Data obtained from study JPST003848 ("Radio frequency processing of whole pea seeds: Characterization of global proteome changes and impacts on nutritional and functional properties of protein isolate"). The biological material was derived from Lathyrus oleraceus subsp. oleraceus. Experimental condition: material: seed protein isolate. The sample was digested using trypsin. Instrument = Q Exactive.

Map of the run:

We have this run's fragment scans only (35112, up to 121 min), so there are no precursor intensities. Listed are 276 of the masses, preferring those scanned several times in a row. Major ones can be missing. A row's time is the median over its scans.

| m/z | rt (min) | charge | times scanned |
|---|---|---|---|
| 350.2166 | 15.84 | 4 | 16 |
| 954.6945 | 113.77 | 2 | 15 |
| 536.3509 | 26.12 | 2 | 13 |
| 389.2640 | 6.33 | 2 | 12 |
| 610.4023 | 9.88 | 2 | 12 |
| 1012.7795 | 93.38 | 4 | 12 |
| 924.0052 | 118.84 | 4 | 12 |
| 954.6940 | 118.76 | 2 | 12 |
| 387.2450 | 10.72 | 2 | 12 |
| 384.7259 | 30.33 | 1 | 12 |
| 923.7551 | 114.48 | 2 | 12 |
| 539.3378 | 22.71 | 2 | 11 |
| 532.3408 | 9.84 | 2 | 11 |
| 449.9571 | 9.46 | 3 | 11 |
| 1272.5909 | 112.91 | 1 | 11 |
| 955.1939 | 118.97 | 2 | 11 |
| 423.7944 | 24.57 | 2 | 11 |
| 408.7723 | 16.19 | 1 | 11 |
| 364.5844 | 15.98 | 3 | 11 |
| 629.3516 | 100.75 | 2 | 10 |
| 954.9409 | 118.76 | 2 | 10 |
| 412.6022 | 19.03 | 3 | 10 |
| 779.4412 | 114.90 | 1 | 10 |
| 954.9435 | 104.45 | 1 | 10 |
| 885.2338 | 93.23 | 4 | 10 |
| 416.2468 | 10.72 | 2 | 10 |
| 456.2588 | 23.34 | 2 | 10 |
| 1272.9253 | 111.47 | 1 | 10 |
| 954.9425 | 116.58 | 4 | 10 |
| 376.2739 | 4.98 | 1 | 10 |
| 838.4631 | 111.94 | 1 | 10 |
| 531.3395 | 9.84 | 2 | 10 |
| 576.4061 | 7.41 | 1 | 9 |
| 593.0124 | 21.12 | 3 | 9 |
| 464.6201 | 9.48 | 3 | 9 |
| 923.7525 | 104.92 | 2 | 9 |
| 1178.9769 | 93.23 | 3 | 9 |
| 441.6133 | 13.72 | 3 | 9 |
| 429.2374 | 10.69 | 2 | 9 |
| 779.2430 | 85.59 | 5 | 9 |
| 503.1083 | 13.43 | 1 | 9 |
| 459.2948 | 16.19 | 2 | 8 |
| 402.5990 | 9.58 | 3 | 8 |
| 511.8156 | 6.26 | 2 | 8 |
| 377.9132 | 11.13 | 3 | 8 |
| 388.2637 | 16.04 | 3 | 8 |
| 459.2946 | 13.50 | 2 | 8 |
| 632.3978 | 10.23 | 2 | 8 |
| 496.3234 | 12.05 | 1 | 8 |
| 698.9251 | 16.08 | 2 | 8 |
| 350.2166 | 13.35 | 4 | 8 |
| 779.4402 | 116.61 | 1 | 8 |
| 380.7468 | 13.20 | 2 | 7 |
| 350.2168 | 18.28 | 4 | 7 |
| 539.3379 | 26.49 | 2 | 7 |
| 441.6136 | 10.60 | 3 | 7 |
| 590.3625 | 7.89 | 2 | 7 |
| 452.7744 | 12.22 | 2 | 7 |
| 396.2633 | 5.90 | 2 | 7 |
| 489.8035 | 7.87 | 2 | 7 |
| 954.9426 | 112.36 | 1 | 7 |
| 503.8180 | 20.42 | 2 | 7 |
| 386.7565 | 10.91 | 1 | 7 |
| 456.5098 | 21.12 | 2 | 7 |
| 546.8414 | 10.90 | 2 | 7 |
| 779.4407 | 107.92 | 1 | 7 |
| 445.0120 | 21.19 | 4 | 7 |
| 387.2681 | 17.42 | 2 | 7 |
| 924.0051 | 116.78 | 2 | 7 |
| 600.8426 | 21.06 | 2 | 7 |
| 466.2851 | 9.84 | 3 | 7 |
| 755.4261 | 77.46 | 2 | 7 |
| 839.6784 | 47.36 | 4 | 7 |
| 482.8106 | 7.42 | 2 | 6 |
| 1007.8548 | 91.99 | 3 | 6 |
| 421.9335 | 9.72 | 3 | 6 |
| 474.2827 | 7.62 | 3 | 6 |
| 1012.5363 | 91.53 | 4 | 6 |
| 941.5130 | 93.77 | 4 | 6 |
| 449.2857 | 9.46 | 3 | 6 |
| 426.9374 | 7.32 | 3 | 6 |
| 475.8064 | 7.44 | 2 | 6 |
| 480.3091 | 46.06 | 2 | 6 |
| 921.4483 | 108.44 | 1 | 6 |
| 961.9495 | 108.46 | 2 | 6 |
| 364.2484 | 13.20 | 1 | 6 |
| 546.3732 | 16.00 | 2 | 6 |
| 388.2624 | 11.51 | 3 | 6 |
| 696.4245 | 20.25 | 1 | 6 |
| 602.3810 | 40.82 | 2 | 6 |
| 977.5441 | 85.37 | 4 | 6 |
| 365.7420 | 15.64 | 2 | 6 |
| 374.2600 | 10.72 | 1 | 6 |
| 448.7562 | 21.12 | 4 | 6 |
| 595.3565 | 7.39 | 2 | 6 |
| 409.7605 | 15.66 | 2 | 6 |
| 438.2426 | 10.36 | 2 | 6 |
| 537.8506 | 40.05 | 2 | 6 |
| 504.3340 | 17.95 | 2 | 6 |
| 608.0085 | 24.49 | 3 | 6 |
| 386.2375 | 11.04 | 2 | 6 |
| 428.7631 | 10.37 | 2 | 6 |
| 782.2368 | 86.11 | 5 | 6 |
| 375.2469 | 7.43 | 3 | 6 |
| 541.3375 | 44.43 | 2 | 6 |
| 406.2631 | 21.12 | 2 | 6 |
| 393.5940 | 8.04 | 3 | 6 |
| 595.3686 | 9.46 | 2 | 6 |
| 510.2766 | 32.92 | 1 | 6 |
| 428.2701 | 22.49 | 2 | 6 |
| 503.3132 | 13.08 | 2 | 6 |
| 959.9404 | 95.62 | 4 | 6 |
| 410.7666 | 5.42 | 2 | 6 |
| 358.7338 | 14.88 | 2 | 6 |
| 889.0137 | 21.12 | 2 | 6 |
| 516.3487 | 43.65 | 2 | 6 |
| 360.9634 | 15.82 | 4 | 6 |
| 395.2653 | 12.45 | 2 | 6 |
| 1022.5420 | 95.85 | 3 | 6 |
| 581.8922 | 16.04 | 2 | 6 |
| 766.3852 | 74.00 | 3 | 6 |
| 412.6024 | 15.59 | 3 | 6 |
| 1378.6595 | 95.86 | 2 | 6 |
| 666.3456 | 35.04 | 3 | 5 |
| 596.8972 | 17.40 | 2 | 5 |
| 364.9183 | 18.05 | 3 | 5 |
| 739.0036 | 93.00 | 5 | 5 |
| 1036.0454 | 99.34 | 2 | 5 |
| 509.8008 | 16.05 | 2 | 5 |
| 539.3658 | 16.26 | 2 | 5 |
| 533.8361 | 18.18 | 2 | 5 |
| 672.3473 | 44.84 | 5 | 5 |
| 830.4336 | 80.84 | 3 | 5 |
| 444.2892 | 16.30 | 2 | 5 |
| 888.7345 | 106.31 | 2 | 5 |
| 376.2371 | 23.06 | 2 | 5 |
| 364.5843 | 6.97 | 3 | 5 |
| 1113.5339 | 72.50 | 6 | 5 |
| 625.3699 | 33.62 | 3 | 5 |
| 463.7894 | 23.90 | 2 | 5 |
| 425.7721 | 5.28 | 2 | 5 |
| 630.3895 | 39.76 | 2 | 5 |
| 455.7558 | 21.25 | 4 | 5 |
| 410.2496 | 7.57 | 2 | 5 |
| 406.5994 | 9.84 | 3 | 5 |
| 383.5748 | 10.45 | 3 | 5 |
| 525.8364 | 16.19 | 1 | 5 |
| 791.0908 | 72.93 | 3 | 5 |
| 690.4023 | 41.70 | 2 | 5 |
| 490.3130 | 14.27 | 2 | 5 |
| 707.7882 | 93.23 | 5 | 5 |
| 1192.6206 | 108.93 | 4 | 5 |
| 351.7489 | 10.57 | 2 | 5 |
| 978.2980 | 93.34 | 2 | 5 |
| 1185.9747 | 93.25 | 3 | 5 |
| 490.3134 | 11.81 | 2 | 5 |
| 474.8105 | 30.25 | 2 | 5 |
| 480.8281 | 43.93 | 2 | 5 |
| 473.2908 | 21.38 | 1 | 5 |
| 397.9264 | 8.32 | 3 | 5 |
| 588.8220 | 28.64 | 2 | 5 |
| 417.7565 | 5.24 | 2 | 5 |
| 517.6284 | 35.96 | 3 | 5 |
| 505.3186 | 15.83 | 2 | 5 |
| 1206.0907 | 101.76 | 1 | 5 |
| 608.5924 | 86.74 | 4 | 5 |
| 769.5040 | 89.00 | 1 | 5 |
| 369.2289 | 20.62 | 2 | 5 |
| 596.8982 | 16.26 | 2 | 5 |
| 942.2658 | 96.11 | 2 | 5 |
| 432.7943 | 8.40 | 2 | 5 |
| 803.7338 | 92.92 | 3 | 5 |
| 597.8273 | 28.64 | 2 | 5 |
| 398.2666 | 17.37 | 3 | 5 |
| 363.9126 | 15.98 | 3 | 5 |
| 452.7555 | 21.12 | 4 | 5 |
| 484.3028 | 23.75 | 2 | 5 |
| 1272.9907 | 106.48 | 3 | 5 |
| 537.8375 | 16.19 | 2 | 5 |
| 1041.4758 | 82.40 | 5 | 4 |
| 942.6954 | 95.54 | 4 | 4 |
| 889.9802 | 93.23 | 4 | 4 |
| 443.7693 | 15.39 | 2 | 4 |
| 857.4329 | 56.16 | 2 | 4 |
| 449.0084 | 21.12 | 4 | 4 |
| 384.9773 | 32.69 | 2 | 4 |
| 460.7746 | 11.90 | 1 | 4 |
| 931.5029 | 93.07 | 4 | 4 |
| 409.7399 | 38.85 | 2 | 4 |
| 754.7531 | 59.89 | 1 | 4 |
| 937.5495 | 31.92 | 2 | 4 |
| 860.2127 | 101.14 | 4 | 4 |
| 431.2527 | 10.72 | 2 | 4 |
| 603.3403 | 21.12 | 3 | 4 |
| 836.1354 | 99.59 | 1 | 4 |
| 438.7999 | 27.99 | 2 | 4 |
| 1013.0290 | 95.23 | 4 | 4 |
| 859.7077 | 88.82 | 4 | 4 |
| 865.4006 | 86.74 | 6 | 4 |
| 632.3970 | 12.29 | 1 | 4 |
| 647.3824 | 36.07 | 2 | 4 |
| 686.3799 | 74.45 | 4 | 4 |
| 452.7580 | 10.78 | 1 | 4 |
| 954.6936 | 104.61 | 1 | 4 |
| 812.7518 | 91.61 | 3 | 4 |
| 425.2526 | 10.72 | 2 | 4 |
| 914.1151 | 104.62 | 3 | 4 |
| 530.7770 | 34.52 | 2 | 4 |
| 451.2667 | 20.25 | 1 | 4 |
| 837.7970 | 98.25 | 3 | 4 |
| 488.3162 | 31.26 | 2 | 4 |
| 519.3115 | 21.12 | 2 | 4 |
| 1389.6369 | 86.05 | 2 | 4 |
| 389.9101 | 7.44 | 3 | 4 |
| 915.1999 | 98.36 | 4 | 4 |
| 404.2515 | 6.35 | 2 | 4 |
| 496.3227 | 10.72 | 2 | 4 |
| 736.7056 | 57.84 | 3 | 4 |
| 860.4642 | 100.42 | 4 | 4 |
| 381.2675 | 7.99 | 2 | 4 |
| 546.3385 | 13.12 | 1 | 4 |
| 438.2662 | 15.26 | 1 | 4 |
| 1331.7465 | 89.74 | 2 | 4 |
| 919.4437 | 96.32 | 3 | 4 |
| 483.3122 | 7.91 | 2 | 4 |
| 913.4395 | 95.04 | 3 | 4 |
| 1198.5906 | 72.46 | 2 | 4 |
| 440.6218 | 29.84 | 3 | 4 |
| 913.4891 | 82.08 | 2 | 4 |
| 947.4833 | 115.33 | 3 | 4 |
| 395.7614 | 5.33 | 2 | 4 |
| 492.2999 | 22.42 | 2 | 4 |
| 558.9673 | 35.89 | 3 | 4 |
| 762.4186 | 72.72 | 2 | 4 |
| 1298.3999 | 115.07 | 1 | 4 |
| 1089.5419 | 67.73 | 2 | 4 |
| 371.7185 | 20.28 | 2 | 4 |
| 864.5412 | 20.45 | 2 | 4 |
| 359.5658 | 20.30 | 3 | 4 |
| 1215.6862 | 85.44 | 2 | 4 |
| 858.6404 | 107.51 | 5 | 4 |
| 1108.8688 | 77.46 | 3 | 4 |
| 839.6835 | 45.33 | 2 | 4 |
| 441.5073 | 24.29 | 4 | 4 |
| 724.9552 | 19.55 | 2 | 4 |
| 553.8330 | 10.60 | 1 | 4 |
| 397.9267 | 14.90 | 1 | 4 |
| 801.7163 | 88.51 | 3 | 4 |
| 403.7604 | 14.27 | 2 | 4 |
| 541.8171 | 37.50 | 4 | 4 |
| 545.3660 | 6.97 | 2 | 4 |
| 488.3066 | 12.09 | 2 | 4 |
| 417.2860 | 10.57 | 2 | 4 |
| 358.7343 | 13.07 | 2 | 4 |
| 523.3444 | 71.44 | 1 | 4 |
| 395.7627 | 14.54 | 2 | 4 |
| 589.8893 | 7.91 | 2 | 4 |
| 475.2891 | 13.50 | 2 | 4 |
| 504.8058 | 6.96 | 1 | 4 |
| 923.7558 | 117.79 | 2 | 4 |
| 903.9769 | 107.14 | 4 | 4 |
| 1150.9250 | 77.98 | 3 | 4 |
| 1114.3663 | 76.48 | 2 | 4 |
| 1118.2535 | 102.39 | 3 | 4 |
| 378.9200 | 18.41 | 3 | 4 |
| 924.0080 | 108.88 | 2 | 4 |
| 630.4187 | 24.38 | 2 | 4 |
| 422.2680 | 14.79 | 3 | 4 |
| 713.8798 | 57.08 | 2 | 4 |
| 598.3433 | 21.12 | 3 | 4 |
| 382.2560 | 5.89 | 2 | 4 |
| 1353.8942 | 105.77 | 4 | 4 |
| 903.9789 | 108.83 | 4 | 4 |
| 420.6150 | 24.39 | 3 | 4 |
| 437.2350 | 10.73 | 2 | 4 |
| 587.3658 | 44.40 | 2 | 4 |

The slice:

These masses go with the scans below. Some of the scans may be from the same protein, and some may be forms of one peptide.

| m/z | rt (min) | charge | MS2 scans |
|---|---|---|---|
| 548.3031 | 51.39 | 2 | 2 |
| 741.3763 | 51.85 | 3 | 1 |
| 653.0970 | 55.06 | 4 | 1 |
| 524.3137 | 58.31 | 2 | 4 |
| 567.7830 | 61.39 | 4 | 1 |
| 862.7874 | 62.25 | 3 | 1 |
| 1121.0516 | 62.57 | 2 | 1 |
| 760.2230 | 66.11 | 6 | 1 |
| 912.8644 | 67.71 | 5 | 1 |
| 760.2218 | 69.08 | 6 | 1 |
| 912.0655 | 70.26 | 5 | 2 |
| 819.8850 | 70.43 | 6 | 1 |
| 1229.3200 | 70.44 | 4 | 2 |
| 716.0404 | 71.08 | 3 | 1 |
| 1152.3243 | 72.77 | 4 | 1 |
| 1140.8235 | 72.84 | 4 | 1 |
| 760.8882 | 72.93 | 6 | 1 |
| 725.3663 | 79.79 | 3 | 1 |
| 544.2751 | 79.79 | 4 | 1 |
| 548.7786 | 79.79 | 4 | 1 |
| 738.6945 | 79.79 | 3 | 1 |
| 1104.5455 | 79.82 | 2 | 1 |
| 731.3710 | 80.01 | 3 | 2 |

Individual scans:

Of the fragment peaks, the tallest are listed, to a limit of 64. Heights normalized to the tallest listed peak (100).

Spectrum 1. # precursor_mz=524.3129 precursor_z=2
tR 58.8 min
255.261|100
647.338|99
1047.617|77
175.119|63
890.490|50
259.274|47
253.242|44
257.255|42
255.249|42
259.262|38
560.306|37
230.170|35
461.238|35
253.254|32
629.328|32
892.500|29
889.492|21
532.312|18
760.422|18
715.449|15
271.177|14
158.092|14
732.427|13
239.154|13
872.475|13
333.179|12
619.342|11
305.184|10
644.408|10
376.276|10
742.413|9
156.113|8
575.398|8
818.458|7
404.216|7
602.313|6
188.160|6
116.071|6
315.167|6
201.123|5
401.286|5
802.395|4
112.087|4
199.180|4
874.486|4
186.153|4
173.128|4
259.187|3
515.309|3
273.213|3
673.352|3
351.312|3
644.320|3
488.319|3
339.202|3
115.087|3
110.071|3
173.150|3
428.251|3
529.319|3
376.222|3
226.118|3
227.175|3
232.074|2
Putative peptide: [+229.1629]-CAGVSLIR, highly likely
Protein: Legumin J (LEGJ, P05692)
Ions assigned: 647.338 b5, 1047.617 p, 175.119 y1, 560.306 b4, 230.170 whole tag, 461.238 b3, 629.328 b5-H2O, 532.312 a4, 760.422 b6, 715.449 y7, 271.177 y2-NH3, 158.092 y1-NH3, 732.427 a6, 333.179 b1, 619.342 a5, 305.184 a1, 644.408 y6, 742.413 b6-H2O, 404.216 b2, 315.167 int. AGVS, 401.286 y3, 112.087 imm. R-NH3, 515.309 p-H2O++, 488.319 y4, 376.222 a2

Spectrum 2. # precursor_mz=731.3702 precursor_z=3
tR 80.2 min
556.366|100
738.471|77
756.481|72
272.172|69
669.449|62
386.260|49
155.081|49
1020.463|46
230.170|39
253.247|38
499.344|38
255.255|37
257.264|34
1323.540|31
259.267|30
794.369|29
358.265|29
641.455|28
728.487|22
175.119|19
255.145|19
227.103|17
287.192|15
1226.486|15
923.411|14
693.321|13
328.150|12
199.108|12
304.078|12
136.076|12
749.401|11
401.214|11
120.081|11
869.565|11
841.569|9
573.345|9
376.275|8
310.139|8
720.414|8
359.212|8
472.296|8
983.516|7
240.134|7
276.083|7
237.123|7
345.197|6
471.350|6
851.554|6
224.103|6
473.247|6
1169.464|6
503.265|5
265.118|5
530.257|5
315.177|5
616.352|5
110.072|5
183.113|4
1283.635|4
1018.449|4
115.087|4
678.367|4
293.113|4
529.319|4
Putative peptide: [+229.1629]-GVLGLSLPGC[+45.9877]PETYEEPR, highly likely
Protein: a variant or close relative of Legumin J (LEGJ, P05692)
Ions assigned: 556.366 b4, 738.471 b6-H2O, 756.481 b6, 272.172 y2, 669.449 b5, 386.260 b2, 155.081 int. PG, 1020.463 y8, 230.170 whole tag, 499.344 b3, 1323.540 y11, 794.369 y6, 358.265 a2, 641.455 a5, 728.487 a6, 175.119 y1, 255.145 y2-NH3, 227.103 int. PE, 287.192 b1, 1226.486 y10, 923.411 y7, 693.321 y5, 328.150 int. PET, 199.108 int. PE-CO, 304.078 int. PGC[+45.9877], 136.076 imm. Y, 401.214 y3, 869.565 b7, 841.569 a7, 310.139 int. PET-H2O, 237.123 int. TY-CO, 471.350 a3, 851.554 b7-H2O, 1169.464 y9, 265.118 int. TY, 530.257 y4, 293.113 int. YE

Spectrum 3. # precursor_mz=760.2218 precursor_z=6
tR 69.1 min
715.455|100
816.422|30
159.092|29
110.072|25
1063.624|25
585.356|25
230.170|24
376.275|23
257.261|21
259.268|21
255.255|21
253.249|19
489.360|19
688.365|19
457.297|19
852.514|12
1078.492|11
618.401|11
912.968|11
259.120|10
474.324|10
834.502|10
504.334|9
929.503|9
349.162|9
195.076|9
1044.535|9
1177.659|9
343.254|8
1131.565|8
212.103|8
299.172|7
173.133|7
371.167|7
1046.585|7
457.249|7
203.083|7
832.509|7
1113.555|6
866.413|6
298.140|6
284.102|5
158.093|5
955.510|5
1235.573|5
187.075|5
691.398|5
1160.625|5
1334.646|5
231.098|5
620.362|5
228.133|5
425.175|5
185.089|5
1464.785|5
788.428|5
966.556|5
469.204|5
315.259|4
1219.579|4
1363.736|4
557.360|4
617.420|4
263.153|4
Putative peptide: [+229.1629]-LNQCQLDSINALEPDHRVESEAGLTETWNPNHPELK[+229.1629], highly likely
Protein: Legumin J (LEGJ, P05692)
Ions assigned: 715.455 y4, 816.422 b5, 159.092 imm. W, 110.072 imm. H, 585.356 b3, 230.170 whole tag, 376.275 y1, 489.360 y2, 688.365 b4, 457.297 b2, 852.514 y5, 618.401 y3, 834.502 y5-H2O, 929.503 b6, 349.162 int. PNH, 1044.535 b7, 1177.659 y8, 343.254 b1, 1131.565 b8, 212.103 int. NP, 299.172 int. INA, 1046.585 y7-NH3, 1113.555 b8-H2O, 1160.625 y8-NH3, 231.098 int. TE, 228.133 int. IN, 1464.785 y10, 788.428 a5, 966.556 y6, 315.259 a1, 1363.736 y9, 557.360 a3

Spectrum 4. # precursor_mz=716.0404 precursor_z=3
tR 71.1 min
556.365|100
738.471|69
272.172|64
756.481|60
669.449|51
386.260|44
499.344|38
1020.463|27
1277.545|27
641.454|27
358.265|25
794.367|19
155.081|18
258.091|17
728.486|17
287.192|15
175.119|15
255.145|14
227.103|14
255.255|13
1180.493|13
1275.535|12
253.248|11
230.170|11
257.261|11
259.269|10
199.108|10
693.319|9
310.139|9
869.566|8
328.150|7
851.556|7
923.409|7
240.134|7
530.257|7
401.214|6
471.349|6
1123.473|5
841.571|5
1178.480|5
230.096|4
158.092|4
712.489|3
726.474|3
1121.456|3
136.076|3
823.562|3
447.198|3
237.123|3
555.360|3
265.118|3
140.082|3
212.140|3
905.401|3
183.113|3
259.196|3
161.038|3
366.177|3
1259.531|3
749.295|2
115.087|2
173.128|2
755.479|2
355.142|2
Against scan 2, this peptide measures about 45.99 Da lighter. Shared peaks include scan 2's y1, y2, y3, y4, y5, y6, y7 and y8. Shifted by that mass: scan 2's y9 to 1123.473, y10 to 1180.493, y11 to 1277.545.
Putative peptide: [+229.1629]-GVLGLSLPGCPETYEEPR, highly likely
Protein: a variant or close relative of Legumin J (LEGJ, P05692)
Ions assigned: 556.365 b4, 738.471 b6-H2O, 272.172 y2, 756.481 b6, 669.449 b5, 386.260 b2, 499.344 b3, 1020.463 y8, 1277.545 y11, 641.454 a5, 358.265 a2, 794.367 y6, 155.081 int. PG, 258.091 int. PGC, 728.486 a6, 287.192 b1, 175.119 y1, 255.145 y2-NH3, 227.103 int. PE, 1180.493 y10, 230.170 whole tag, 199.108 int. PE-CO, 693.319 y5, 310.139 int. PET-H2O, 869.566 b7, 328.150 int. PET, 851.556 b7-H2O, 923.409 y7, 530.257 y4, 401.214 y3, 471.349 a3, 1123.473 y9, 841.571 a7, 158.092 y1-NH3, 136.076 imm. Y, 237.123 int. TY-CO, 265.118 int. TY, 905.401 y7-H2O, 259.196 a1, 161.038 int. GC, 1259.531 y11-H2O, 749.295 int. PETYEE, 355.142 int. PGCP

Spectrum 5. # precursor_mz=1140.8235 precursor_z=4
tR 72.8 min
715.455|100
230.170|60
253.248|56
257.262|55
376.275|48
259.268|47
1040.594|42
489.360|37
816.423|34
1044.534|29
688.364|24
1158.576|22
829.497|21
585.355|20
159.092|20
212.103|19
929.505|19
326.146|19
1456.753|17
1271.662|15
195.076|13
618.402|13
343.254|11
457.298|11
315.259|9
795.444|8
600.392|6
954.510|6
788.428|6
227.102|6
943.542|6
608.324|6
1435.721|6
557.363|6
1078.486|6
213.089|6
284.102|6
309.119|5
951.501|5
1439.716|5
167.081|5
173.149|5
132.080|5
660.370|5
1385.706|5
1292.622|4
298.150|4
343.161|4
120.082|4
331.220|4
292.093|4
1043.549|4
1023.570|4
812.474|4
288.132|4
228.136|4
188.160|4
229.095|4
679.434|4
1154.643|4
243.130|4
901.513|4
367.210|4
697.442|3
Putative peptide: [+229.1629]-LNQCQLDNINALEPDHRVESEAGLTETWNPNNPELK[+229.1629], highly likely
Protein: a variant or close relative of Legumin J (LEGJ, P05692)
Ions assigned: 715.455 y4, 230.170 whole tag, 376.275 y1, 1040.594 y7, 489.360 y2, 816.423 b5, 1044.534 b7, 688.364 b4, 1158.576 b8, 829.497 y5, 585.355 b3, 159.092 imm. W, 212.103 int. NP, 929.505 b6, 326.146 int. NPN, 1456.753 b11, 1271.662 b9, 618.402 y3, 343.254 b1, 457.298 b2, 315.259 a1, 600.392 y3-H2O, 788.428 a5, 227.102 int. EP, 943.542 y6, 557.363 a3, 213.089 int. PD, 1439.716 b11-NH3, 660.370 a4, 1385.706 b10, 343.161 int. LDN, 1023.570 y7-NH3, 812.474 y5-NH3, 288.132 int. TW, 228.136 int. NI, 229.095 int. NN, 1154.643 y8, 901.513 a6, 697.442 y4-H2O

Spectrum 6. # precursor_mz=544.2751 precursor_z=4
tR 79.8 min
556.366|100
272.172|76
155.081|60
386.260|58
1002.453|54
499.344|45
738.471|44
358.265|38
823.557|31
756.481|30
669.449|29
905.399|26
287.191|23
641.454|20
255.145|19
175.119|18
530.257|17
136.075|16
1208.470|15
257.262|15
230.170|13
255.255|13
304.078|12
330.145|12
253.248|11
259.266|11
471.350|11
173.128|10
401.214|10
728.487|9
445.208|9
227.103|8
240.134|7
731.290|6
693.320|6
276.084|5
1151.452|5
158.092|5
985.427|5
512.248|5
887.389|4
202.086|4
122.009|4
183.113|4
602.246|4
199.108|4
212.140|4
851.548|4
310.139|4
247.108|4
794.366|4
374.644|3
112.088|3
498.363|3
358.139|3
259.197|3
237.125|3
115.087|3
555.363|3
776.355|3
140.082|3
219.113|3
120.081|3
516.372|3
Putative peptide: [+229.1629]-GVLGLSLPGC[+45.9877]PE[-18.0106]TYEEPR, less likely; else [+229.1629]-GVLGLSLPGC[+45.9877]PET[-18.0106]YEEPR, less likely
Protein: a variant or close relative of Legumin J (LEGJ, P05692), if the peptide is right
Ions assigned (best match): 556.366 b4, 272.172 y2, 155.081 int. PG, 386.260 b2, 1002.453 y8, 499.344 b3, 738.471 b6-H2O, 358.265 a2, 756.481 b6, 669.449 b5, 905.399 y7, 287.191 b1, 641.454 a5, 255.145 y2-NH3, 175.119 y1, 530.257 y4, 136.075 imm. Y, 1208.470 y10, 230.170 whole tag, 304.078 int. PGC[+45.9877], 471.350 a3, 401.214 y3, 728.487 a6, 227.103 int. EP, 731.290 int. PE[-18.0106]TYEE, 693.320 y5, 1151.452 y9, 158.092 y1-NH3, 985.427 y8-NH3, 512.248 y4-H2O, 887.389 y7-H2O, 602.246 int. PE[-18.0106]TYE, 199.108 int. EP-CO, 851.548 b7-H2O, 310.139 int. PE[-18.0106]T, 794.366 y6, 112.088 imm. R-NH3, 259.197 a1, 776.355 y6-H2O

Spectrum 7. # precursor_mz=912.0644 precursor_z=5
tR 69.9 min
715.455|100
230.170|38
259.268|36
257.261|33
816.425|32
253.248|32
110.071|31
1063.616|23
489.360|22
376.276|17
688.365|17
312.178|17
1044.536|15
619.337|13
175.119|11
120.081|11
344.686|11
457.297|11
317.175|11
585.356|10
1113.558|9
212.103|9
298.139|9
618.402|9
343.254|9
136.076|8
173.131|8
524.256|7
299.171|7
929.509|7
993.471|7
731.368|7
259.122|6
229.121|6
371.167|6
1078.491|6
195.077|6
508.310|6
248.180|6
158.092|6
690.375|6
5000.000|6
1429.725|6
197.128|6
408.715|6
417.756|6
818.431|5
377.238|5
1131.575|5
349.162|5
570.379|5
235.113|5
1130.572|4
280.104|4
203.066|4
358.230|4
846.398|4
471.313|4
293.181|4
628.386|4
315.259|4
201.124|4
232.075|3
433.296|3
The same neutral mass as scan 3, at another charge. Recurring here: that scan's b5, b6, b7, b8, y1, y2, y3 and y4.
Putative peptide: [+229.1629]-LNQCQLDSINALEPDHRVESEAGLTETWNPNHPELK[+229.1629], highly likely
Protein: Legumin J (LEGJ, P05692)
Ions assigned: 715.455 y4, 230.170 whole tag, 816.425 b5, 110.071 imm. H, 1063.616 y7, 489.360 y2, 376.276 y1, 688.365 b4, 1044.536 b7, 457.297 b2, 585.356 b3, 1113.558 b8-H2O, 212.103 int. NP, 618.402 y3, 343.254 b1, 299.171 int. INA, 929.509 b6, 1429.725 b11, 417.756 y5-H2O++, 1131.575 b8, 349.162 int. PNH, 203.066 int. DS, 358.230 y4++, 315.259 a1, 201.124 int. SI, 232.075 int. QC

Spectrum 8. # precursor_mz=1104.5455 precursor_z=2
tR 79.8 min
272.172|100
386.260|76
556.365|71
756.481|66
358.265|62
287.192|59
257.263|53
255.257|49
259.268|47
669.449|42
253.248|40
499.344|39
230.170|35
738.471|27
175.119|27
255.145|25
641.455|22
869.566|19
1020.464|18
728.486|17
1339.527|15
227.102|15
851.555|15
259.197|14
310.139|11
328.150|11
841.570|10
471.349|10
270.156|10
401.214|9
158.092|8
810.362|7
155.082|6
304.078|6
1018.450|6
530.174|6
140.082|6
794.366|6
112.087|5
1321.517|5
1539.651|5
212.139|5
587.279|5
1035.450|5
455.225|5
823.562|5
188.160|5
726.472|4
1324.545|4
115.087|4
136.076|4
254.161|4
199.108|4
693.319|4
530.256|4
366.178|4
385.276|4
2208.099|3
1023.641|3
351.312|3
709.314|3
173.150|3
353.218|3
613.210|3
Putative peptide: [+229.1629]-GVLGLSLP[+15.9949]GC[+45.9877]PETYEEPR, less likely
Protein: a variant or close relative of Legumin J (LEGJ, P05692), if the peptide is right
Ions assigned: 272.172 y2, 386.260 b2, 556.365 b4, 756.481 b6, 358.265 a2, 287.192 b1, 669.449 b5, 499.344 b3, 230.170 whole tag, 738.471 b6-H2O, 175.119 y1, 255.145 y2-NH3, 641.455 a5, 869.566 b7, 1020.464 y8, 728.486 a6, 1339.527 y11, 227.102 int. PE, 851.555 b7-H2O, 259.197 a1, 310.139 int. PET-H2O, 328.150 int. PET, 841.570 a7, 471.349 a3, 401.214 y3, 158.092 y1-NH3, 304.078 int. GC[+45.9877]P, 794.366 y6, 112.087 imm. R-NH3, 1321.517 y11-H2O, 1539.651 y13, 136.076 imm. Y, 254.161 y2-H2O, 199.108 int. PE-CO, 693.319 y5, 530.256 y4, 2208.099 p

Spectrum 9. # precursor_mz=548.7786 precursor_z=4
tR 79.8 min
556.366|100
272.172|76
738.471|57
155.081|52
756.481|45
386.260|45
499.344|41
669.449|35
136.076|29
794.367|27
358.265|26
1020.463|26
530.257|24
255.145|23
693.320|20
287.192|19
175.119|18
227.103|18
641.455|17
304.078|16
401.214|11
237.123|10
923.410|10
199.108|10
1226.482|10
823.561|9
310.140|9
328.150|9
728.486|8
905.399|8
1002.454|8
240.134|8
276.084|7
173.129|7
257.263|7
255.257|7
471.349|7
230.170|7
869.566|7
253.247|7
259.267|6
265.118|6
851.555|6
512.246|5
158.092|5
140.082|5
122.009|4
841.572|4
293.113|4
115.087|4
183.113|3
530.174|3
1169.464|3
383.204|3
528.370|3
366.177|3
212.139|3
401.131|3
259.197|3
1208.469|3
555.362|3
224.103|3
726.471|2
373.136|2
The same neutral mass as scan 2, at another charge and at about the same time. The peaks in common include that scan's y3, y4, y5, y6, y7, y8, y9 and y10.
Putative peptide: [+229.1629]-GVLGLSLPGC[+45.9877]PETYEEPR, highly likely
Protein: a variant or close relative of Legumin J (LEGJ, P05692)
Ions assigned: 556.366 b4, 272.172 y2, 738.471 b6-H2O, 155.081 int. PG, 756.481 b6, 386.260 b2, 499.344 b3, 669.449 b5, 136.076 imm. Y, 794.367 y6, 358.265 a2, 1020.463 y8, 530.257 y4, 255.145 y2-NH3, 693.320 y5, 287.192 b1, 175.119 y1, 227.103 int. PE, 641.455 a5, 304.078 int. PGC[+45.9877], 401.214 y3, 237.123 int. TY-CO, 923.410 y7, 199.108 int. PE-CO, 1226.482 y10, 310.140 int. PET-H2O, 328.150 int. PET, 728.486 a6, 905.399 y7-H2O, 1002.454 y8-H2O, 471.349 a3, 230.170 whole tag, 869.566 b7, 265.118 int. TY, 851.555 b7-H2O, 512.246 y4-H2O, 158.092 y1-NH3, 841.572 a7, 293.113 int. YE, 530.174 int. PGC[+45.9877]PE, 1169.464 y9, 383.204 y3-H2O, 528.370 a4, 401.131 int. PGC[+45.9877]P, 259.197 a1, 1208.469 y10-H2O

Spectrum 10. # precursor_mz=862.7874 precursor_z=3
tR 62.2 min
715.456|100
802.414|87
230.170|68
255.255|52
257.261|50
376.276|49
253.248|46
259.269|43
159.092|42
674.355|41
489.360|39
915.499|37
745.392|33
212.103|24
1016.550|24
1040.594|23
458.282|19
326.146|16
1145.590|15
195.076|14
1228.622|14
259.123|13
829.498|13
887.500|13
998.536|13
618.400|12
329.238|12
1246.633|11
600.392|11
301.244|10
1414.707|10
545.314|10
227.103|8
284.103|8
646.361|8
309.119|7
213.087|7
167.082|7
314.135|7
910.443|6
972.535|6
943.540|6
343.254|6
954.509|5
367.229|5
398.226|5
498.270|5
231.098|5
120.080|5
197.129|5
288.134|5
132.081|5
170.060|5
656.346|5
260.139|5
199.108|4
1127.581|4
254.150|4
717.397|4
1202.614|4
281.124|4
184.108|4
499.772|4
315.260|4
Compared with scan 5, this peptide measures about 1973.92 Da lighter. Shared peaks include scan 5's y1, y2, y3, y4, y5, y6 and y7.
Putative peptide: (tmt)-VESEAGLTETWNPNNPELK(tmt), almost certain
Protein: a variant or close relative of Legumin J (LEGJ, P05692)
Ions assigned: 715.456 y4, 802.414 b6, 230.170 whole tag, 376.276 y1, 159.092 imm. W, 674.355 b4, 489.360 y2, 915.499 b7, 745.392 b5, 212.103 int. NP, 1016.550 b8, 1040.594 y7, 458.282 b2, 326.146 int. NPN, 1145.590 b9, 1228.622 b10-H2O, 829.498 y5, 887.500 a7, 998.536 b8-H2O, 618.400 y3, 329.238 b1, 1246.633 b10, 600.392 y3-H2O, 301.244 a1, 1414.707 b11-H2O, 545.314 b3, 227.103 int. PE, 646.361 a4, 213.087 int. TE-H2O, 943.540 y6, 231.098 int. TE, 288.134 int. TW, 656.346 b4-H2O, 260.139 int. TW-CO, 199.108 int. PE-CO, 1127.581 b9-H2O, 717.397 a5, 184.108 int. NP-CO

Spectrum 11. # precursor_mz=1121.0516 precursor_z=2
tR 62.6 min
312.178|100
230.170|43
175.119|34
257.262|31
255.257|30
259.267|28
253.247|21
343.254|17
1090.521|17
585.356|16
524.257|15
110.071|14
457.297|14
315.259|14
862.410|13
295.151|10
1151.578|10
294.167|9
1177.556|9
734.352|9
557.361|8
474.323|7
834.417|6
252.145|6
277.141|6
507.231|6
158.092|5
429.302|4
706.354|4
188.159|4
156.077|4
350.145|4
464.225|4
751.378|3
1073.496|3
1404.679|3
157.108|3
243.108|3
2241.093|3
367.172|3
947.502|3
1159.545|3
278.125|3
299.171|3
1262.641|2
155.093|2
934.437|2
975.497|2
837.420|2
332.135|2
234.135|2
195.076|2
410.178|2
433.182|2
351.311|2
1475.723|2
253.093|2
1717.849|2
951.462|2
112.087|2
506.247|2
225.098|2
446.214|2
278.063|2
Compared with scan 7, the neutral mass is about 2315.20 Da lighter. The peaks in common include that scan's b1, b2 and b3.
Putative peptide: [+229.1629]-LNQC[+45.9877]QLDSINALEPDHR, highly likely
Protein: Legumin J (LEGJ, P05692)
Ions assigned: 312.178 y2, 230.170 whole tag, 175.119 y1, 343.254 b1, 1090.521 b7, 585.356 b3, 524.257 y4, 110.071 imm. H, 457.297 b2, 315.259 a1, 862.410 b5, 295.151 y2-NH3, 1151.578 y10, 294.167 y2-H2O, 1177.556 b8, 734.352 b4, 557.361 a3, 834.417 a5, 507.231 y4-NH3, 158.092 y1-NH3, 429.302 a2, 706.354 a4, 350.145 int. PDH, 1073.496 b7-NH3, 1404.679 b10, 157.108 y1-H2O, 243.108 int. NQ, 2241.093 p, 947.502 a6, 1159.545 b8-H2O, 299.171 int. INA, 934.437 y8-NH3, 975.497 b6, 837.420 y7, 410.178 y3-NH3, 1475.723 b11, 253.093 int. DH, 1717.849 b13, 951.462 y8, 112.087 imm. R-NH3, 506.247 y4-H2O, 225.098 int. DH-CO, 278.063 int. QC[+45.9877]

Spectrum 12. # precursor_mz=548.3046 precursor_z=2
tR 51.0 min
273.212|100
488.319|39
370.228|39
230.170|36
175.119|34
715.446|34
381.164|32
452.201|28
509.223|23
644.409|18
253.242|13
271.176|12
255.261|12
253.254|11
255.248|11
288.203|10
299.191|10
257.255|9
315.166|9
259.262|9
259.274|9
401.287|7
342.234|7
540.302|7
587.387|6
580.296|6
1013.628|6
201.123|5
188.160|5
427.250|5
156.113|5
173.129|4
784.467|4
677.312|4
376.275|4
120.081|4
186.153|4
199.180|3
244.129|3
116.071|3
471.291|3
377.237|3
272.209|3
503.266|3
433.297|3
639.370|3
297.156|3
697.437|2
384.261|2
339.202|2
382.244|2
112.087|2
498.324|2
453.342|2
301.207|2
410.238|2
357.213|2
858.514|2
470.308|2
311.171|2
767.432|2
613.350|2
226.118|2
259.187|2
Putative peptide: [+229.1629]-C[+47.9847]AGVSLIR, about even
Protein: Legumin J (LEGJ, P05692), if the peptide is right
Ions assigned: 488.319 y4, 230.170 whole tag, 175.119 y1, 715.446 y7, 381.164 b1, 452.201 b2, 509.223 b3, 644.409 y6, 271.176 y2-NH3, 288.203 y2, 315.166 int. AGVS, 401.287 y3, 587.387 y5, 201.123 int. SL, 173.129 int. SL-CO, 677.312 b5-H2O, 244.129 int. GVS, 471.291 y4-NH3, 697.437 y7-H2O, 384.261 y3-NH3, 112.087 imm. R-NH3, 357.213 int. GVSL, 470.308 y4-H2O, 226.118 int. GVS-H2O

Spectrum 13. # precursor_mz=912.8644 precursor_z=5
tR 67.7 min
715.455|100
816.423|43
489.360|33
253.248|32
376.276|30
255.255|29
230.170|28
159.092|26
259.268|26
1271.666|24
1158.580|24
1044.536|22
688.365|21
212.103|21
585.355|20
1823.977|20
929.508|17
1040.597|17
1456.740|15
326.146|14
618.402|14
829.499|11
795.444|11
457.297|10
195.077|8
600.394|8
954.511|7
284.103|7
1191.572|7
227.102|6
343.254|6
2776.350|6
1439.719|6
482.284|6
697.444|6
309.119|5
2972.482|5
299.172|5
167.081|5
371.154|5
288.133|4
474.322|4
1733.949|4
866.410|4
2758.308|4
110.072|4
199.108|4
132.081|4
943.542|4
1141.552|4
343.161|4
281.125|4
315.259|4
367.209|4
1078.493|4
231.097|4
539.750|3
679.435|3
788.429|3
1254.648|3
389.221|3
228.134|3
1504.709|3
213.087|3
Same neutral mass as scan 5, at another charge, but 5 min earlier. The peaks in common include scan 5's b11, y1, y2, y3, y4, y5, y6 and y7.
Putative peptide: [+229.1629]-LNQCQLDNINALEPDHRVESEAGLTETWNPNNPELK[+229.1629], highly likely
Protein: a variant or close relative of Legumin J (LEGJ, P05692)
Ions assigned: 715.455 y4, 816.423 b5, 489.360 y2, 376.276 y1, 230.170 whole tag, 159.092 imm. W, 1271.666 b9, 1158.580 b8, 1044.536 b7, 688.365 b4, 212.103 int. NP, 585.355 b3, 929.508 b6, 1040.597 y7, 1456.740 b11, 326.146 int. NPN, 618.402 y3, 829.499 y5, 457.297 b2, 600.394 y3-H2O, 227.102 int. EP, 343.254 b1, 2776.350 b23, 1439.719 b11-NH3, 697.444 y4-H2O, 2972.482 b25-H2O, 299.172 int. INA, 288.133 int. TW, 110.072 imm. H, 199.108 int. EP-CO, 943.542 y6, 1141.552 b8-NH3, 343.161 int. LDN, 315.259 a1, 231.097 int. TE, 788.429 a5, 228.134 int. NI, 213.087 int. PD

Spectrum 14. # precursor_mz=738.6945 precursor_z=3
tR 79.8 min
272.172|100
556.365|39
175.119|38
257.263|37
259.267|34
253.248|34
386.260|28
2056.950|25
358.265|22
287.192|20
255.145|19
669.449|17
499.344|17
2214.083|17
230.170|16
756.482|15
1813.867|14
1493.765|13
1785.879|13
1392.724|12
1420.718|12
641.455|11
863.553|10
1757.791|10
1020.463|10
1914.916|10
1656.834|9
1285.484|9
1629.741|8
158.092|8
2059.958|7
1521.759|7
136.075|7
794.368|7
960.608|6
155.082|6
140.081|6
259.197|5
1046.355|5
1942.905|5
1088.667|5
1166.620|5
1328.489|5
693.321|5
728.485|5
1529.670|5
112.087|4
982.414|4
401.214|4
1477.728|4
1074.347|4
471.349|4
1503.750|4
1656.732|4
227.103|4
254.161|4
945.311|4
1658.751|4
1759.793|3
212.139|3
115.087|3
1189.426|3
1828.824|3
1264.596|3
Putative peptide: (tmt)-GVLGLSLPGC(mmts)PETYEEPR and a sodium ion in place of a proton (+21.982 Da), position not fixed by the fragments, about even
Protein: a variant or close relative of Legumin J (LEGJ, P05692), if the peptide is right
Ions assigned: 272.172 y2, 556.365 b4, 175.119 y1, 386.260 b2, 358.265 a2, 287.192 b1, 255.145 y2-NH3, 669.449 b5, 499.344 b3, 2214.083 p, 230.170 whole tag, 756.482 b6, 1813.867 b15, 1493.765 a13, 1785.879 a15, 1392.724 a12, 1420.718 b12, 641.455 a5, 1914.916 a16, 158.092 y1-NH3, 1521.759 b13, 136.075 imm. Y, 794.368 y6, 155.082 int. PG, 259.197 a1, 1942.905 b16, 1328.489 y11-NH3, 693.321 y5, 728.485 a6, 112.087 imm. R-NH3, 401.214 y3, 471.349 a3, 1503.750 b13-H2O, 227.103 int. EP, 254.161 y2-H2O, 1828.824 y16

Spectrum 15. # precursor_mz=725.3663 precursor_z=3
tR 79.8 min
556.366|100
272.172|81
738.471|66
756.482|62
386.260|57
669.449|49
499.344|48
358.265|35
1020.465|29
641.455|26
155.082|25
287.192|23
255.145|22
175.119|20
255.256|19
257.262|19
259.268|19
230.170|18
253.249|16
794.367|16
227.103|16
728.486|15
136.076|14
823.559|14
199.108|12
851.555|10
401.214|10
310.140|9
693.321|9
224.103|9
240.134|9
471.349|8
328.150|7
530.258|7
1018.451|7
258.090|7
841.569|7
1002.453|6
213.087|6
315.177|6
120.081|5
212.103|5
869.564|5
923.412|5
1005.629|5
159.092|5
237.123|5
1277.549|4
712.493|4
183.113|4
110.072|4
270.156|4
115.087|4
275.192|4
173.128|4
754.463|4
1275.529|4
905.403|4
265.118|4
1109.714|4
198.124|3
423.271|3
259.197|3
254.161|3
Putative peptide: unassigned

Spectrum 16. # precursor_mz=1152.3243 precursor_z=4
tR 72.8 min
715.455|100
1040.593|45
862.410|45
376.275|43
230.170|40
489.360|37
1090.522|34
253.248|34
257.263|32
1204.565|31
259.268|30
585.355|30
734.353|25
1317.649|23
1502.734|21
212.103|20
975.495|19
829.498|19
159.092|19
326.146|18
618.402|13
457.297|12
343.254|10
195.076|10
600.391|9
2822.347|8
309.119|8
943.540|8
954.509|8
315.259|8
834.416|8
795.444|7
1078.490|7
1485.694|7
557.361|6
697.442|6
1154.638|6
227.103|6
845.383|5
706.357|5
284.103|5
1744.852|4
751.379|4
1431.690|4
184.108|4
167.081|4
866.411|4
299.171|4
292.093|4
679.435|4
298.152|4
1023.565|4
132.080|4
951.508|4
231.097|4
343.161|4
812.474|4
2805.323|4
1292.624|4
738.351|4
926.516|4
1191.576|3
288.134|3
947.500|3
Against scan 13, the neutral mass is about 45.98 Da heavier. Shared peaks include scan 13's b3, y1, y2, y3, y4, y5, y6 and y7. Shifted by that mass: scan 13's b4 to 734.353, b5 to 862.410, b6 to 975.495, b7 to 1090.522, b8 to 1204.565.
Putative peptide: [+229.1629]-LNQC[+45.9877]QLDNINALEPDHRVESEAGLTETWNPNNPELK[+229.1629], highly likely
Protein: a variant or close relative of Legumin J (LEGJ, P05692)
Ions assigned: 715.455 y4, 1040.593 y7, 862.410 b5, 376.275 y1, 230.170 whole tag, 489.360 y2, 1090.522 b7, 1204.565 b8, 585.355 b3, 734.353 b4, 1317.649 b9, 1502.734 b11, 212.103 int. NP, 975.495 b6, 829.498 y5, 159.092 imm. W, 326.146 int. NPN, 618.402 y3, 457.297 b2, 343.254 b1, 600.391 y3-H2O, 2822.347 b23, 943.540 y6, 315.259 a1, 834.416 a5, 1485.694 b11-NH3, 557.361 a3, 697.442 y4-H2O, 1154.638 y8, 227.103 int. EP, 845.383 b5-NH3, 706.357 a4, 1744.852 b13, 1431.690 b10, 184.108 int. NP-CO, 299.171 int. INA, 1023.565 y7-NH3, 231.097 int. TE, 343.161 int. LDN, 812.474 y5-NH3, 2805.323 b23-NH3, 926.516 y6-NH3, 288.134 int. TW, 947.500 a6

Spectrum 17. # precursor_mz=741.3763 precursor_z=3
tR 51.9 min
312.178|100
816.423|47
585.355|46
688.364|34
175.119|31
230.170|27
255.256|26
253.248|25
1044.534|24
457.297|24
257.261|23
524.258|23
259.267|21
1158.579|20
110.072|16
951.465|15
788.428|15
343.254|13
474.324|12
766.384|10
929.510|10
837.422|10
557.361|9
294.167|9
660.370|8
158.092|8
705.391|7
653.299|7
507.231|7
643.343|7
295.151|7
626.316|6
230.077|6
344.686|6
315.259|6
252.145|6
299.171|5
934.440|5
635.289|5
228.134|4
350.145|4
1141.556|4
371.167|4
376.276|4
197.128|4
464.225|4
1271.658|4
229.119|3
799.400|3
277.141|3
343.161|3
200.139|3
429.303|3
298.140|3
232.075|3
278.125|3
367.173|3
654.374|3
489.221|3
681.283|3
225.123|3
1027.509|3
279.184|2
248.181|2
Compared with scan 5, this peptide measures about 2338.16 Da lighter. Shared peaks include scan 5's b2, b3, b4, b5, b6, b7, b8 and b9.
Putative peptide: [+229.1629]-LNQCQLDNINALEPDHR, highly likely
Protein: a variant or close relative of Legumin J (LEGJ, P05692)
Ions assigned: 312.178 y2, 816.423 b5, 585.355 b3, 688.364 b4, 175.119 y1, 230.170 whole tag, 1044.534 b7, 457.297 b2, 524.258 y4, 1158.579 b8, 110.072 imm. H, 951.465 y8, 788.428 a5, 343.254 b1, 766.384 y6, 929.510 b6, 837.422 y7, 557.361 a3, 294.167 y2-H2O, 660.370 a4, 158.092 y1-NH3, 653.299 y5, 507.231 y4-NH3, 295.151 y2-NH3, 230.077 int. DN, 315.259 a1, 299.171 int. INA, 934.440 y8-NH3, 635.289 y5-H2O, 228.134 int. NI, 350.145 int. PDH, 1141.556 b8-NH3, 1271.658 b9, 229.119 int. LD, 799.400 b5-NH3, 343.161 int. LDN, 200.139 int. NI-CO, 429.303 a2, 232.075 int. QC, 1027.509 b7-NH3

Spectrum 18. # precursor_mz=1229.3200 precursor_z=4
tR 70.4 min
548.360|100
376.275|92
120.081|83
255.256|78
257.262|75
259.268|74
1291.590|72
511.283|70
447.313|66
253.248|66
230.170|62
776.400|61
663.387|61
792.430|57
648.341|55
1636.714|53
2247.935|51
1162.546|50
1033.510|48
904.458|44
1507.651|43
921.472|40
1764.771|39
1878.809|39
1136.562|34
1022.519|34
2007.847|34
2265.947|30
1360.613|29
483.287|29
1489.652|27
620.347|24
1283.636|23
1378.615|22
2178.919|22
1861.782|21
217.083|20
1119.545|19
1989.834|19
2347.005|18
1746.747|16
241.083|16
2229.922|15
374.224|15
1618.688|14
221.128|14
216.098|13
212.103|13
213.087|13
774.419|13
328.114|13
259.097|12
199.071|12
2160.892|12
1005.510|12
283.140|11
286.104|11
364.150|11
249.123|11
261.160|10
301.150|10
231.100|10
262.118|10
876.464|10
Putative peptide: (tmt)-SGHHQQQEESEEQNEGNSVLSGFSSEFLAQTFNTEEDTAK(tmt), highly likely
Protein: a variant or close relative of Legumin J (LEGJ, P05692)
Ions assigned: 548.360 y3, 376.275 y1, 120.081 imm. F, 511.283 b3, 447.313 y2, 230.170 whole tag, 776.400 b5, 663.387 y4, 792.430 y5, 648.341 b4, 2247.935 b18-NH3, 904.458 b6, 921.472 y6, 1136.562 y8, 1022.519 y7, 1360.613 b10-NH3, 483.287 a3, 1489.652 b11-NH3, 620.347 a4, 1283.636 y9, 217.083 int. ES, 1119.545 y8-NH3, 1989.834 b15-NH3, 2347.005 b19-NH3, 1746.747 b13-NH3, 374.224 b2, 1618.688 b12-NH3, 221.128 int. TF-CO, 216.098 int. NT, 774.419 y5-H2O, 199.071 int. ES-H2O, 2160.892 b17-NH3, 283.140 int. NSV-H2O, 364.150 int. SEF, 249.123 int. TF, 261.160 int. FL, 301.150 int. NSV, 262.118 int. FN, 876.464 a6

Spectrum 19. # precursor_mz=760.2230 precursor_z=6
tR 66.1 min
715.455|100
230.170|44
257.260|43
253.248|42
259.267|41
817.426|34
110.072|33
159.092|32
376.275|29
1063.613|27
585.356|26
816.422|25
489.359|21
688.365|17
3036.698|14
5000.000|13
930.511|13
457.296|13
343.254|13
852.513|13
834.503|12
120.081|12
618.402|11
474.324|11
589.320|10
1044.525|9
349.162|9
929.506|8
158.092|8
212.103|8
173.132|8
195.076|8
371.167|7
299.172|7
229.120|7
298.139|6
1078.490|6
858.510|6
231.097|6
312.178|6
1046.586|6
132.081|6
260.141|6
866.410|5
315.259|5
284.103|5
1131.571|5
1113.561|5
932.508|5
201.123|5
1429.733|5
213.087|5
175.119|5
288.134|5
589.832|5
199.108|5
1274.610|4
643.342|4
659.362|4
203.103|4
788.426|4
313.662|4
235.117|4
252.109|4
Same precursor as scan 3, but 3 min earlier. Recurring here: scan 3's b6, b7, b8, y1, y2, y3, y4 and y5.
Putative peptide: [+229.1629]-LNQCQLDSINALEPDHRVESEAGLTETWNPNHPELK[+229.1629], highly likely
Protein: Legumin J (LEGJ, P05692)
Ions assigned: 715.455 y4, 230.170 whole tag, 110.072 imm. H, 159.092 imm. W, 376.275 y1, 1063.613 y7, 585.356 b3, 816.422 b5, 489.359 y2, 688.365 b4, 457.296 b2, 343.254 b1, 852.513 y5, 834.503 y5-H2O, 618.402 y3, 1044.525 b7, 349.162 int. PNH, 929.506 b6, 212.103 int. NP, 299.172 int. INA, 229.120 int. LD, 231.097 int. TE, 1046.586 y7-NH3, 260.141 int. TW-CO, 315.259 a1, 1131.571 b8, 1113.561 b8-H2O, 201.123 int. SI, 1429.733 b11, 213.087 int. PD, 288.134 int. TW, 203.103 int. TE-CO, 788.426 a5, 235.117 int. HP, 252.109 int. NH

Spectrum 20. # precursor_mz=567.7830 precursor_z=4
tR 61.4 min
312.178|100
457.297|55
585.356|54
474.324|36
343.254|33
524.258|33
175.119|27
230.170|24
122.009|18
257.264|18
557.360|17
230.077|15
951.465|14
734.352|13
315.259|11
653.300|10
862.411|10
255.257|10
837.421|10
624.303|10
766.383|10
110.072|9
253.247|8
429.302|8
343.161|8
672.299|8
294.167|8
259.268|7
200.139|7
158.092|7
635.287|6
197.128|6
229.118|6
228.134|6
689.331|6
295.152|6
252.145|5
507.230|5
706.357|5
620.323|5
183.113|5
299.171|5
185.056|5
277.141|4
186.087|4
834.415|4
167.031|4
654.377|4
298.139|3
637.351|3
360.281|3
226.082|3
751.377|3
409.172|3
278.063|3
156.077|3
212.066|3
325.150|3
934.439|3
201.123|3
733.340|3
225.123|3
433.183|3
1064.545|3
Against scan 17, the neutral mass is about 46.00 Da heavier. The peaks in common include scan 17's b3, y1, y2, y4, y5, y6, y7 and y8. Shifted by that mass: that scan's b4 to 734.352, b5 to 862.411.
Putative peptide: [+229.1629]-LNQC[+45.9877]QLDNINALEPDHR, highly likely
Protein: a variant or close relative of Legumin J (LEGJ, P05692)
Ions assigned: 312.178 y2, 457.297 b2, 585.356 b3, 343.254 b1, 524.258 y4, 175.119 y1, 230.170 whole tag, 557.360 a3, 230.077 int. DN, 951.465 y8, 734.352 b4, 315.259 a1, 653.300 y5, 862.411 b5, 837.421 y7, 766.383 y6, 110.072 imm. H, 429.302 a2, 343.161 int. LDN, 294.167 y2-H2O, 200.139 int. NI-CO, 158.092 y1-NH3, 635.287 y5-H2O, 229.118 int. LD, 228.134 int. NI, 295.152 y2-NH3, 507.230 y4-NH3, 706.357 a4, 299.171 int. INA, 186.087 int. NA, 834.415 a5, 278.063 int. QC[+45.9877], 934.439 y8-NH3, 201.123 int. LD-CO, 1064.545 y9

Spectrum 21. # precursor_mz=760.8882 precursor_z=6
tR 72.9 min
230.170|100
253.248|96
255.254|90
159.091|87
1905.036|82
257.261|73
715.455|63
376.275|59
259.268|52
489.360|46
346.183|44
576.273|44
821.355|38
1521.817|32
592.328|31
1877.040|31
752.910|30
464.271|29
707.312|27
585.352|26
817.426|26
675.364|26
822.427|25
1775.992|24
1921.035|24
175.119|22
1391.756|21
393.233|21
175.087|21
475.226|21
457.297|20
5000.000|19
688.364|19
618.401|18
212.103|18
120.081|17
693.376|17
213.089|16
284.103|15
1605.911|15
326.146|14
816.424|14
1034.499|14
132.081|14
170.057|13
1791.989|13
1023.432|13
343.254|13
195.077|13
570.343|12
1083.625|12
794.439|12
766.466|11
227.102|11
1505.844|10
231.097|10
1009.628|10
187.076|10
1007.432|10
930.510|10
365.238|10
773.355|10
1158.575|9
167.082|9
Same neutral mass as scan 13, in a different charge state, but 5 min later. Recurring here: scan 13's b3, b4, b5, b8, y1, y2, y3 and y4.
Putative peptide: [+229.1629]-LNQCQLDNINALEPDHRVESEAGLTETWNPNNPELK[+229.1629], highly likely
Protein: a variant or close relative of Legumin J (LEGJ, P05692)
Ions assigned: 230.170 whole tag, 159.091 imm. W, 715.455 y4, 376.275 y1, 489.360 y2, 585.352 b3, 393.233 int. HRV, 457.297 b2, 688.364 b4, 618.401 y3, 326.146 int. NPN, 816.424 b5, 343.254 b1, 1158.575 b8

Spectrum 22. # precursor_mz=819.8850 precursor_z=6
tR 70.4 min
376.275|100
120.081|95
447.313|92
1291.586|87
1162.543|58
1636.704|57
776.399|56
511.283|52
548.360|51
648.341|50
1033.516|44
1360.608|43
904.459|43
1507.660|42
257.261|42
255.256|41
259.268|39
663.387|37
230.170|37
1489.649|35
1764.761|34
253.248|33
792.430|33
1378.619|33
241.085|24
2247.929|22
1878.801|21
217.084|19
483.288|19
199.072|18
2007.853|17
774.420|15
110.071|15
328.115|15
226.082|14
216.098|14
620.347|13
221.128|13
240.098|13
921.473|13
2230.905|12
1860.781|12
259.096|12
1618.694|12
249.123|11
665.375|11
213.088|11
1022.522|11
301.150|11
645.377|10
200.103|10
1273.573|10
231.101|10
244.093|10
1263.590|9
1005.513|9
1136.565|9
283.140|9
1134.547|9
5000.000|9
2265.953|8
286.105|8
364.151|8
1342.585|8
The same neutral mass as scan 18, in a different charge state and at about the same time. Shared peaks include scan 18's y1, y2, y3, y4, y5, y6, y7 and y8.
Putative peptide: (tmt)-SGHHQQQEESEEQNEGNSVLSGFSSEFLAQTFNTEEDTAK(tmt), highly likely
Protein: a variant or close relative of Legumin J (LEGJ, P05692)
Ions assigned: 376.275 y1, 120.081 imm. F, 447.313 y2, 776.399 b5, 511.283 b3, 548.360 y3, 648.341 b4, 1360.608 b10-NH3, 904.459 b6, 663.387 y4, 230.170 whole tag, 1489.649 b11-NH3, 792.430 y5, 2247.929 b18-NH3, 483.288 a3, 774.420 y5-H2O, 110.071 imm. H, 226.082 int. NE-H2O, 216.098 int. NT, 620.347 a4, 221.128 int. TF-CO, 921.473 y6, 1860.781 b14-NH3, 1618.694 b12-NH3, 249.123 int. TF, 1022.522 y7, 301.150 int. NSV, 645.377 y4-H2O, 200.103 int. AQ, 1273.573 b9-NH3, 244.093 int. NE, 1136.565 y8, 283.140 int. NSV-H2O, 364.151 int. SEF

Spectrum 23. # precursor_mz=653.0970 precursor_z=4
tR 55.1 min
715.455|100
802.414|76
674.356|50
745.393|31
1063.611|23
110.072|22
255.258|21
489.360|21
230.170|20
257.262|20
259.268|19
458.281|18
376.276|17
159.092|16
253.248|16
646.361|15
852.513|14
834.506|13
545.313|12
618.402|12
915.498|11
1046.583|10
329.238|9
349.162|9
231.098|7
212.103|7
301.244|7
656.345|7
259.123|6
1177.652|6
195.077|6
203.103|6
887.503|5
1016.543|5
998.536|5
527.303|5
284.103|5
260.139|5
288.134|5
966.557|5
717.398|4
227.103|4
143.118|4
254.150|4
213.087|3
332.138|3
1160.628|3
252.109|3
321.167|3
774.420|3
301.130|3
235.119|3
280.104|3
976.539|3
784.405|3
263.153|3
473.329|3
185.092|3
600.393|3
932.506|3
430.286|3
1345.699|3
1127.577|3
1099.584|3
Relative to scan 7, this peptide measures about 1946.93 Da lighter. The peaks in common include scan 7's y1, y2, y3, y4 and y7.
Putative peptide: (tmt)-VESEAGLTETWNPNHPELK(tmt), almost certain
Protein: Legumin J (LEGJ, P05692)
Ions assigned: 715.455 y4, 802.414 b6, 674.356 b4, 745.393 b5, 1063.611 y7, 110.072 imm. H, 489.360 y2, 230.170 whole tag, 458.281 b2, 376.276 y1, 159.092 imm. W, 646.361 a4, 852.513 y5, 834.506 y5-H2O, 545.313 b3, 618.402 y3, 915.498 b7, 1046.583 y7-NH3, 329.238 b1, 349.162 int. PNH, 231.098 int. TE, 212.103 int. NP, 301.244 a1, 656.345 b4-H2O, 1177.652 y8, 203.103 int. TE-CO, 887.503 a7, 1016.543 b8, 998.536 b8-H2O, 527.303 b3-H2O, 260.139 int. TW-CO, 288.134 int. TW, 966.557 y6, 717.398 a5, 227.103 int. PE, 213.087 int. TE-H2O, 1160.628 y8-NH3, 252.109 int. NH, 774.420 a6, 301.130 int. WN, 235.119 int. HP, 784.405 b6-H2O, 600.393 y3-H2O, 430.286 a2, 1127.577 b9-H2O

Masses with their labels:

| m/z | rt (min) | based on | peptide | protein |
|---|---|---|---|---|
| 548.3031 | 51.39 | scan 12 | [+229.1629]-C[+47.9847]AGVSLIR (only a guess) | LEGJ, if the peptide is right |
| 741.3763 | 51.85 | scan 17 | [+229.1629]-LNQCQLDNINALEPDHR | a variant or close relative of LEGJ |
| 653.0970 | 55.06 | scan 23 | (tmt)-VESEAGLTETWNPNHPELK(tmt) | LEGJ |
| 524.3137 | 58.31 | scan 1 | [+229.1629]-CAGVSLIR | LEGJ |
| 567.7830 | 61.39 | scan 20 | [+229.1629]-LNQC[+45.9877]QLDNINALEPDHR | a variant or close relative of LEGJ |
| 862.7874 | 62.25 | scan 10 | (tmt)-VESEAGLTETWNPNNPELK(tmt) | a variant or close relative of LEGJ |
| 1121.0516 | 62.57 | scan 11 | [+229.1629]-LNQC[+45.9877]QLDSINALEPDHR | LEGJ |
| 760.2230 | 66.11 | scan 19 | [+229.1629]-LNQCQLDSINALEPDHRVESEAGLTETWNPNHPELK[+229.1629] | LEGJ |
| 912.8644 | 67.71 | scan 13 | [+229.1629]-LNQCQLDNINALEPDHRVESEAGLTETWNPNNPELK[+229.1629] | a variant or close relative of LEGJ |
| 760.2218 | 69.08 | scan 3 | [+229.1629]-LNQCQLDSINALEPDHRVESEAGLTETWNPNHPELK[+229.1629] | LEGJ |
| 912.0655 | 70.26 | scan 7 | [+229.1629]-LNQCQLDSINALEPDHRVESEAGLTETWNPNHPELK[+229.1629] | LEGJ |
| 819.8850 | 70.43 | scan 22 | (tmt)-SGHHQQQEESEEQNEGNSVLSGFSSEFLAQTFNTEEDTAK(tmt) | a variant or close relative of LEGJ |
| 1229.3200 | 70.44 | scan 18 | (tmt)-SGHHQQQEESEEQNEGNSVLSGFSSEFLAQTFNTEEDTAK(tmt) | a variant or close relative of LEGJ |
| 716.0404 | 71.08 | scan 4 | [+229.1629]-GVLGLSLPGCPETYEEPR | a variant or close relative of LEGJ |
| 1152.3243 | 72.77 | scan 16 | [+229.1629]-LNQC[+45.9877]QLDNINALEPDHRVESEAGLTETWNPNNPELK[+229.1629] | a variant or close relative of LEGJ |
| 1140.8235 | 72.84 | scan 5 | [+229.1629]-LNQCQLDNINALEPDHRVESEAGLTETWNPNNPELK[+229.1629] | a variant or close relative of LEGJ |
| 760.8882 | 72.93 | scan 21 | [+229.1629]-LNQCQLDNINALEPDHRVESEAGLTETWNPNNPELK[+229.1629] | a variant or close relative of LEGJ |
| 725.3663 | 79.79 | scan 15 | not assigned | - |
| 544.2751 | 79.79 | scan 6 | [+229.1629]-GVLGLSLPGC[+45.9877]PE[-18.0106]TYEEPR (only a guess) | a variant or close relative of LEGJ, if the peptide is right |
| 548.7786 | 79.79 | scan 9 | [+229.1629]-GVLGLSLPGC[+45.9877]PETYEEPR | a variant or close relative of LEGJ |
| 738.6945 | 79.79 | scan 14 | (tmt)-GVLGLSLPGC(mmts)PETYEEPR, carrying a sodium ion in place of a proton (+21.982 Da) at an undetermined site (only a guess) | a variant or close relative of LEGJ, if the peptide is right |
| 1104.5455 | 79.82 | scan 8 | [+229.1629]-GVLGLSLP[+15.9949]GC[+45.9877]PETYEEPR (only a guess) | a variant or close relative of LEGJ, if the peptide is right |
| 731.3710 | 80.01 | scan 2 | [+229.1629]-GVLGLSLPGC[+45.9877]PETYEEPR | a variant or close relative of LEGJ |

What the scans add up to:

- Scans 1, 2, 3, 4, 5, 7, 9, 10, 11, 13, 16, 17, 18, 19, 20, 21, 22 and 23: 9 peptides of Legumin J (LEGJ, P05692) or of its close relatives. Scans 6, 8, 12 and 14 may belong here too.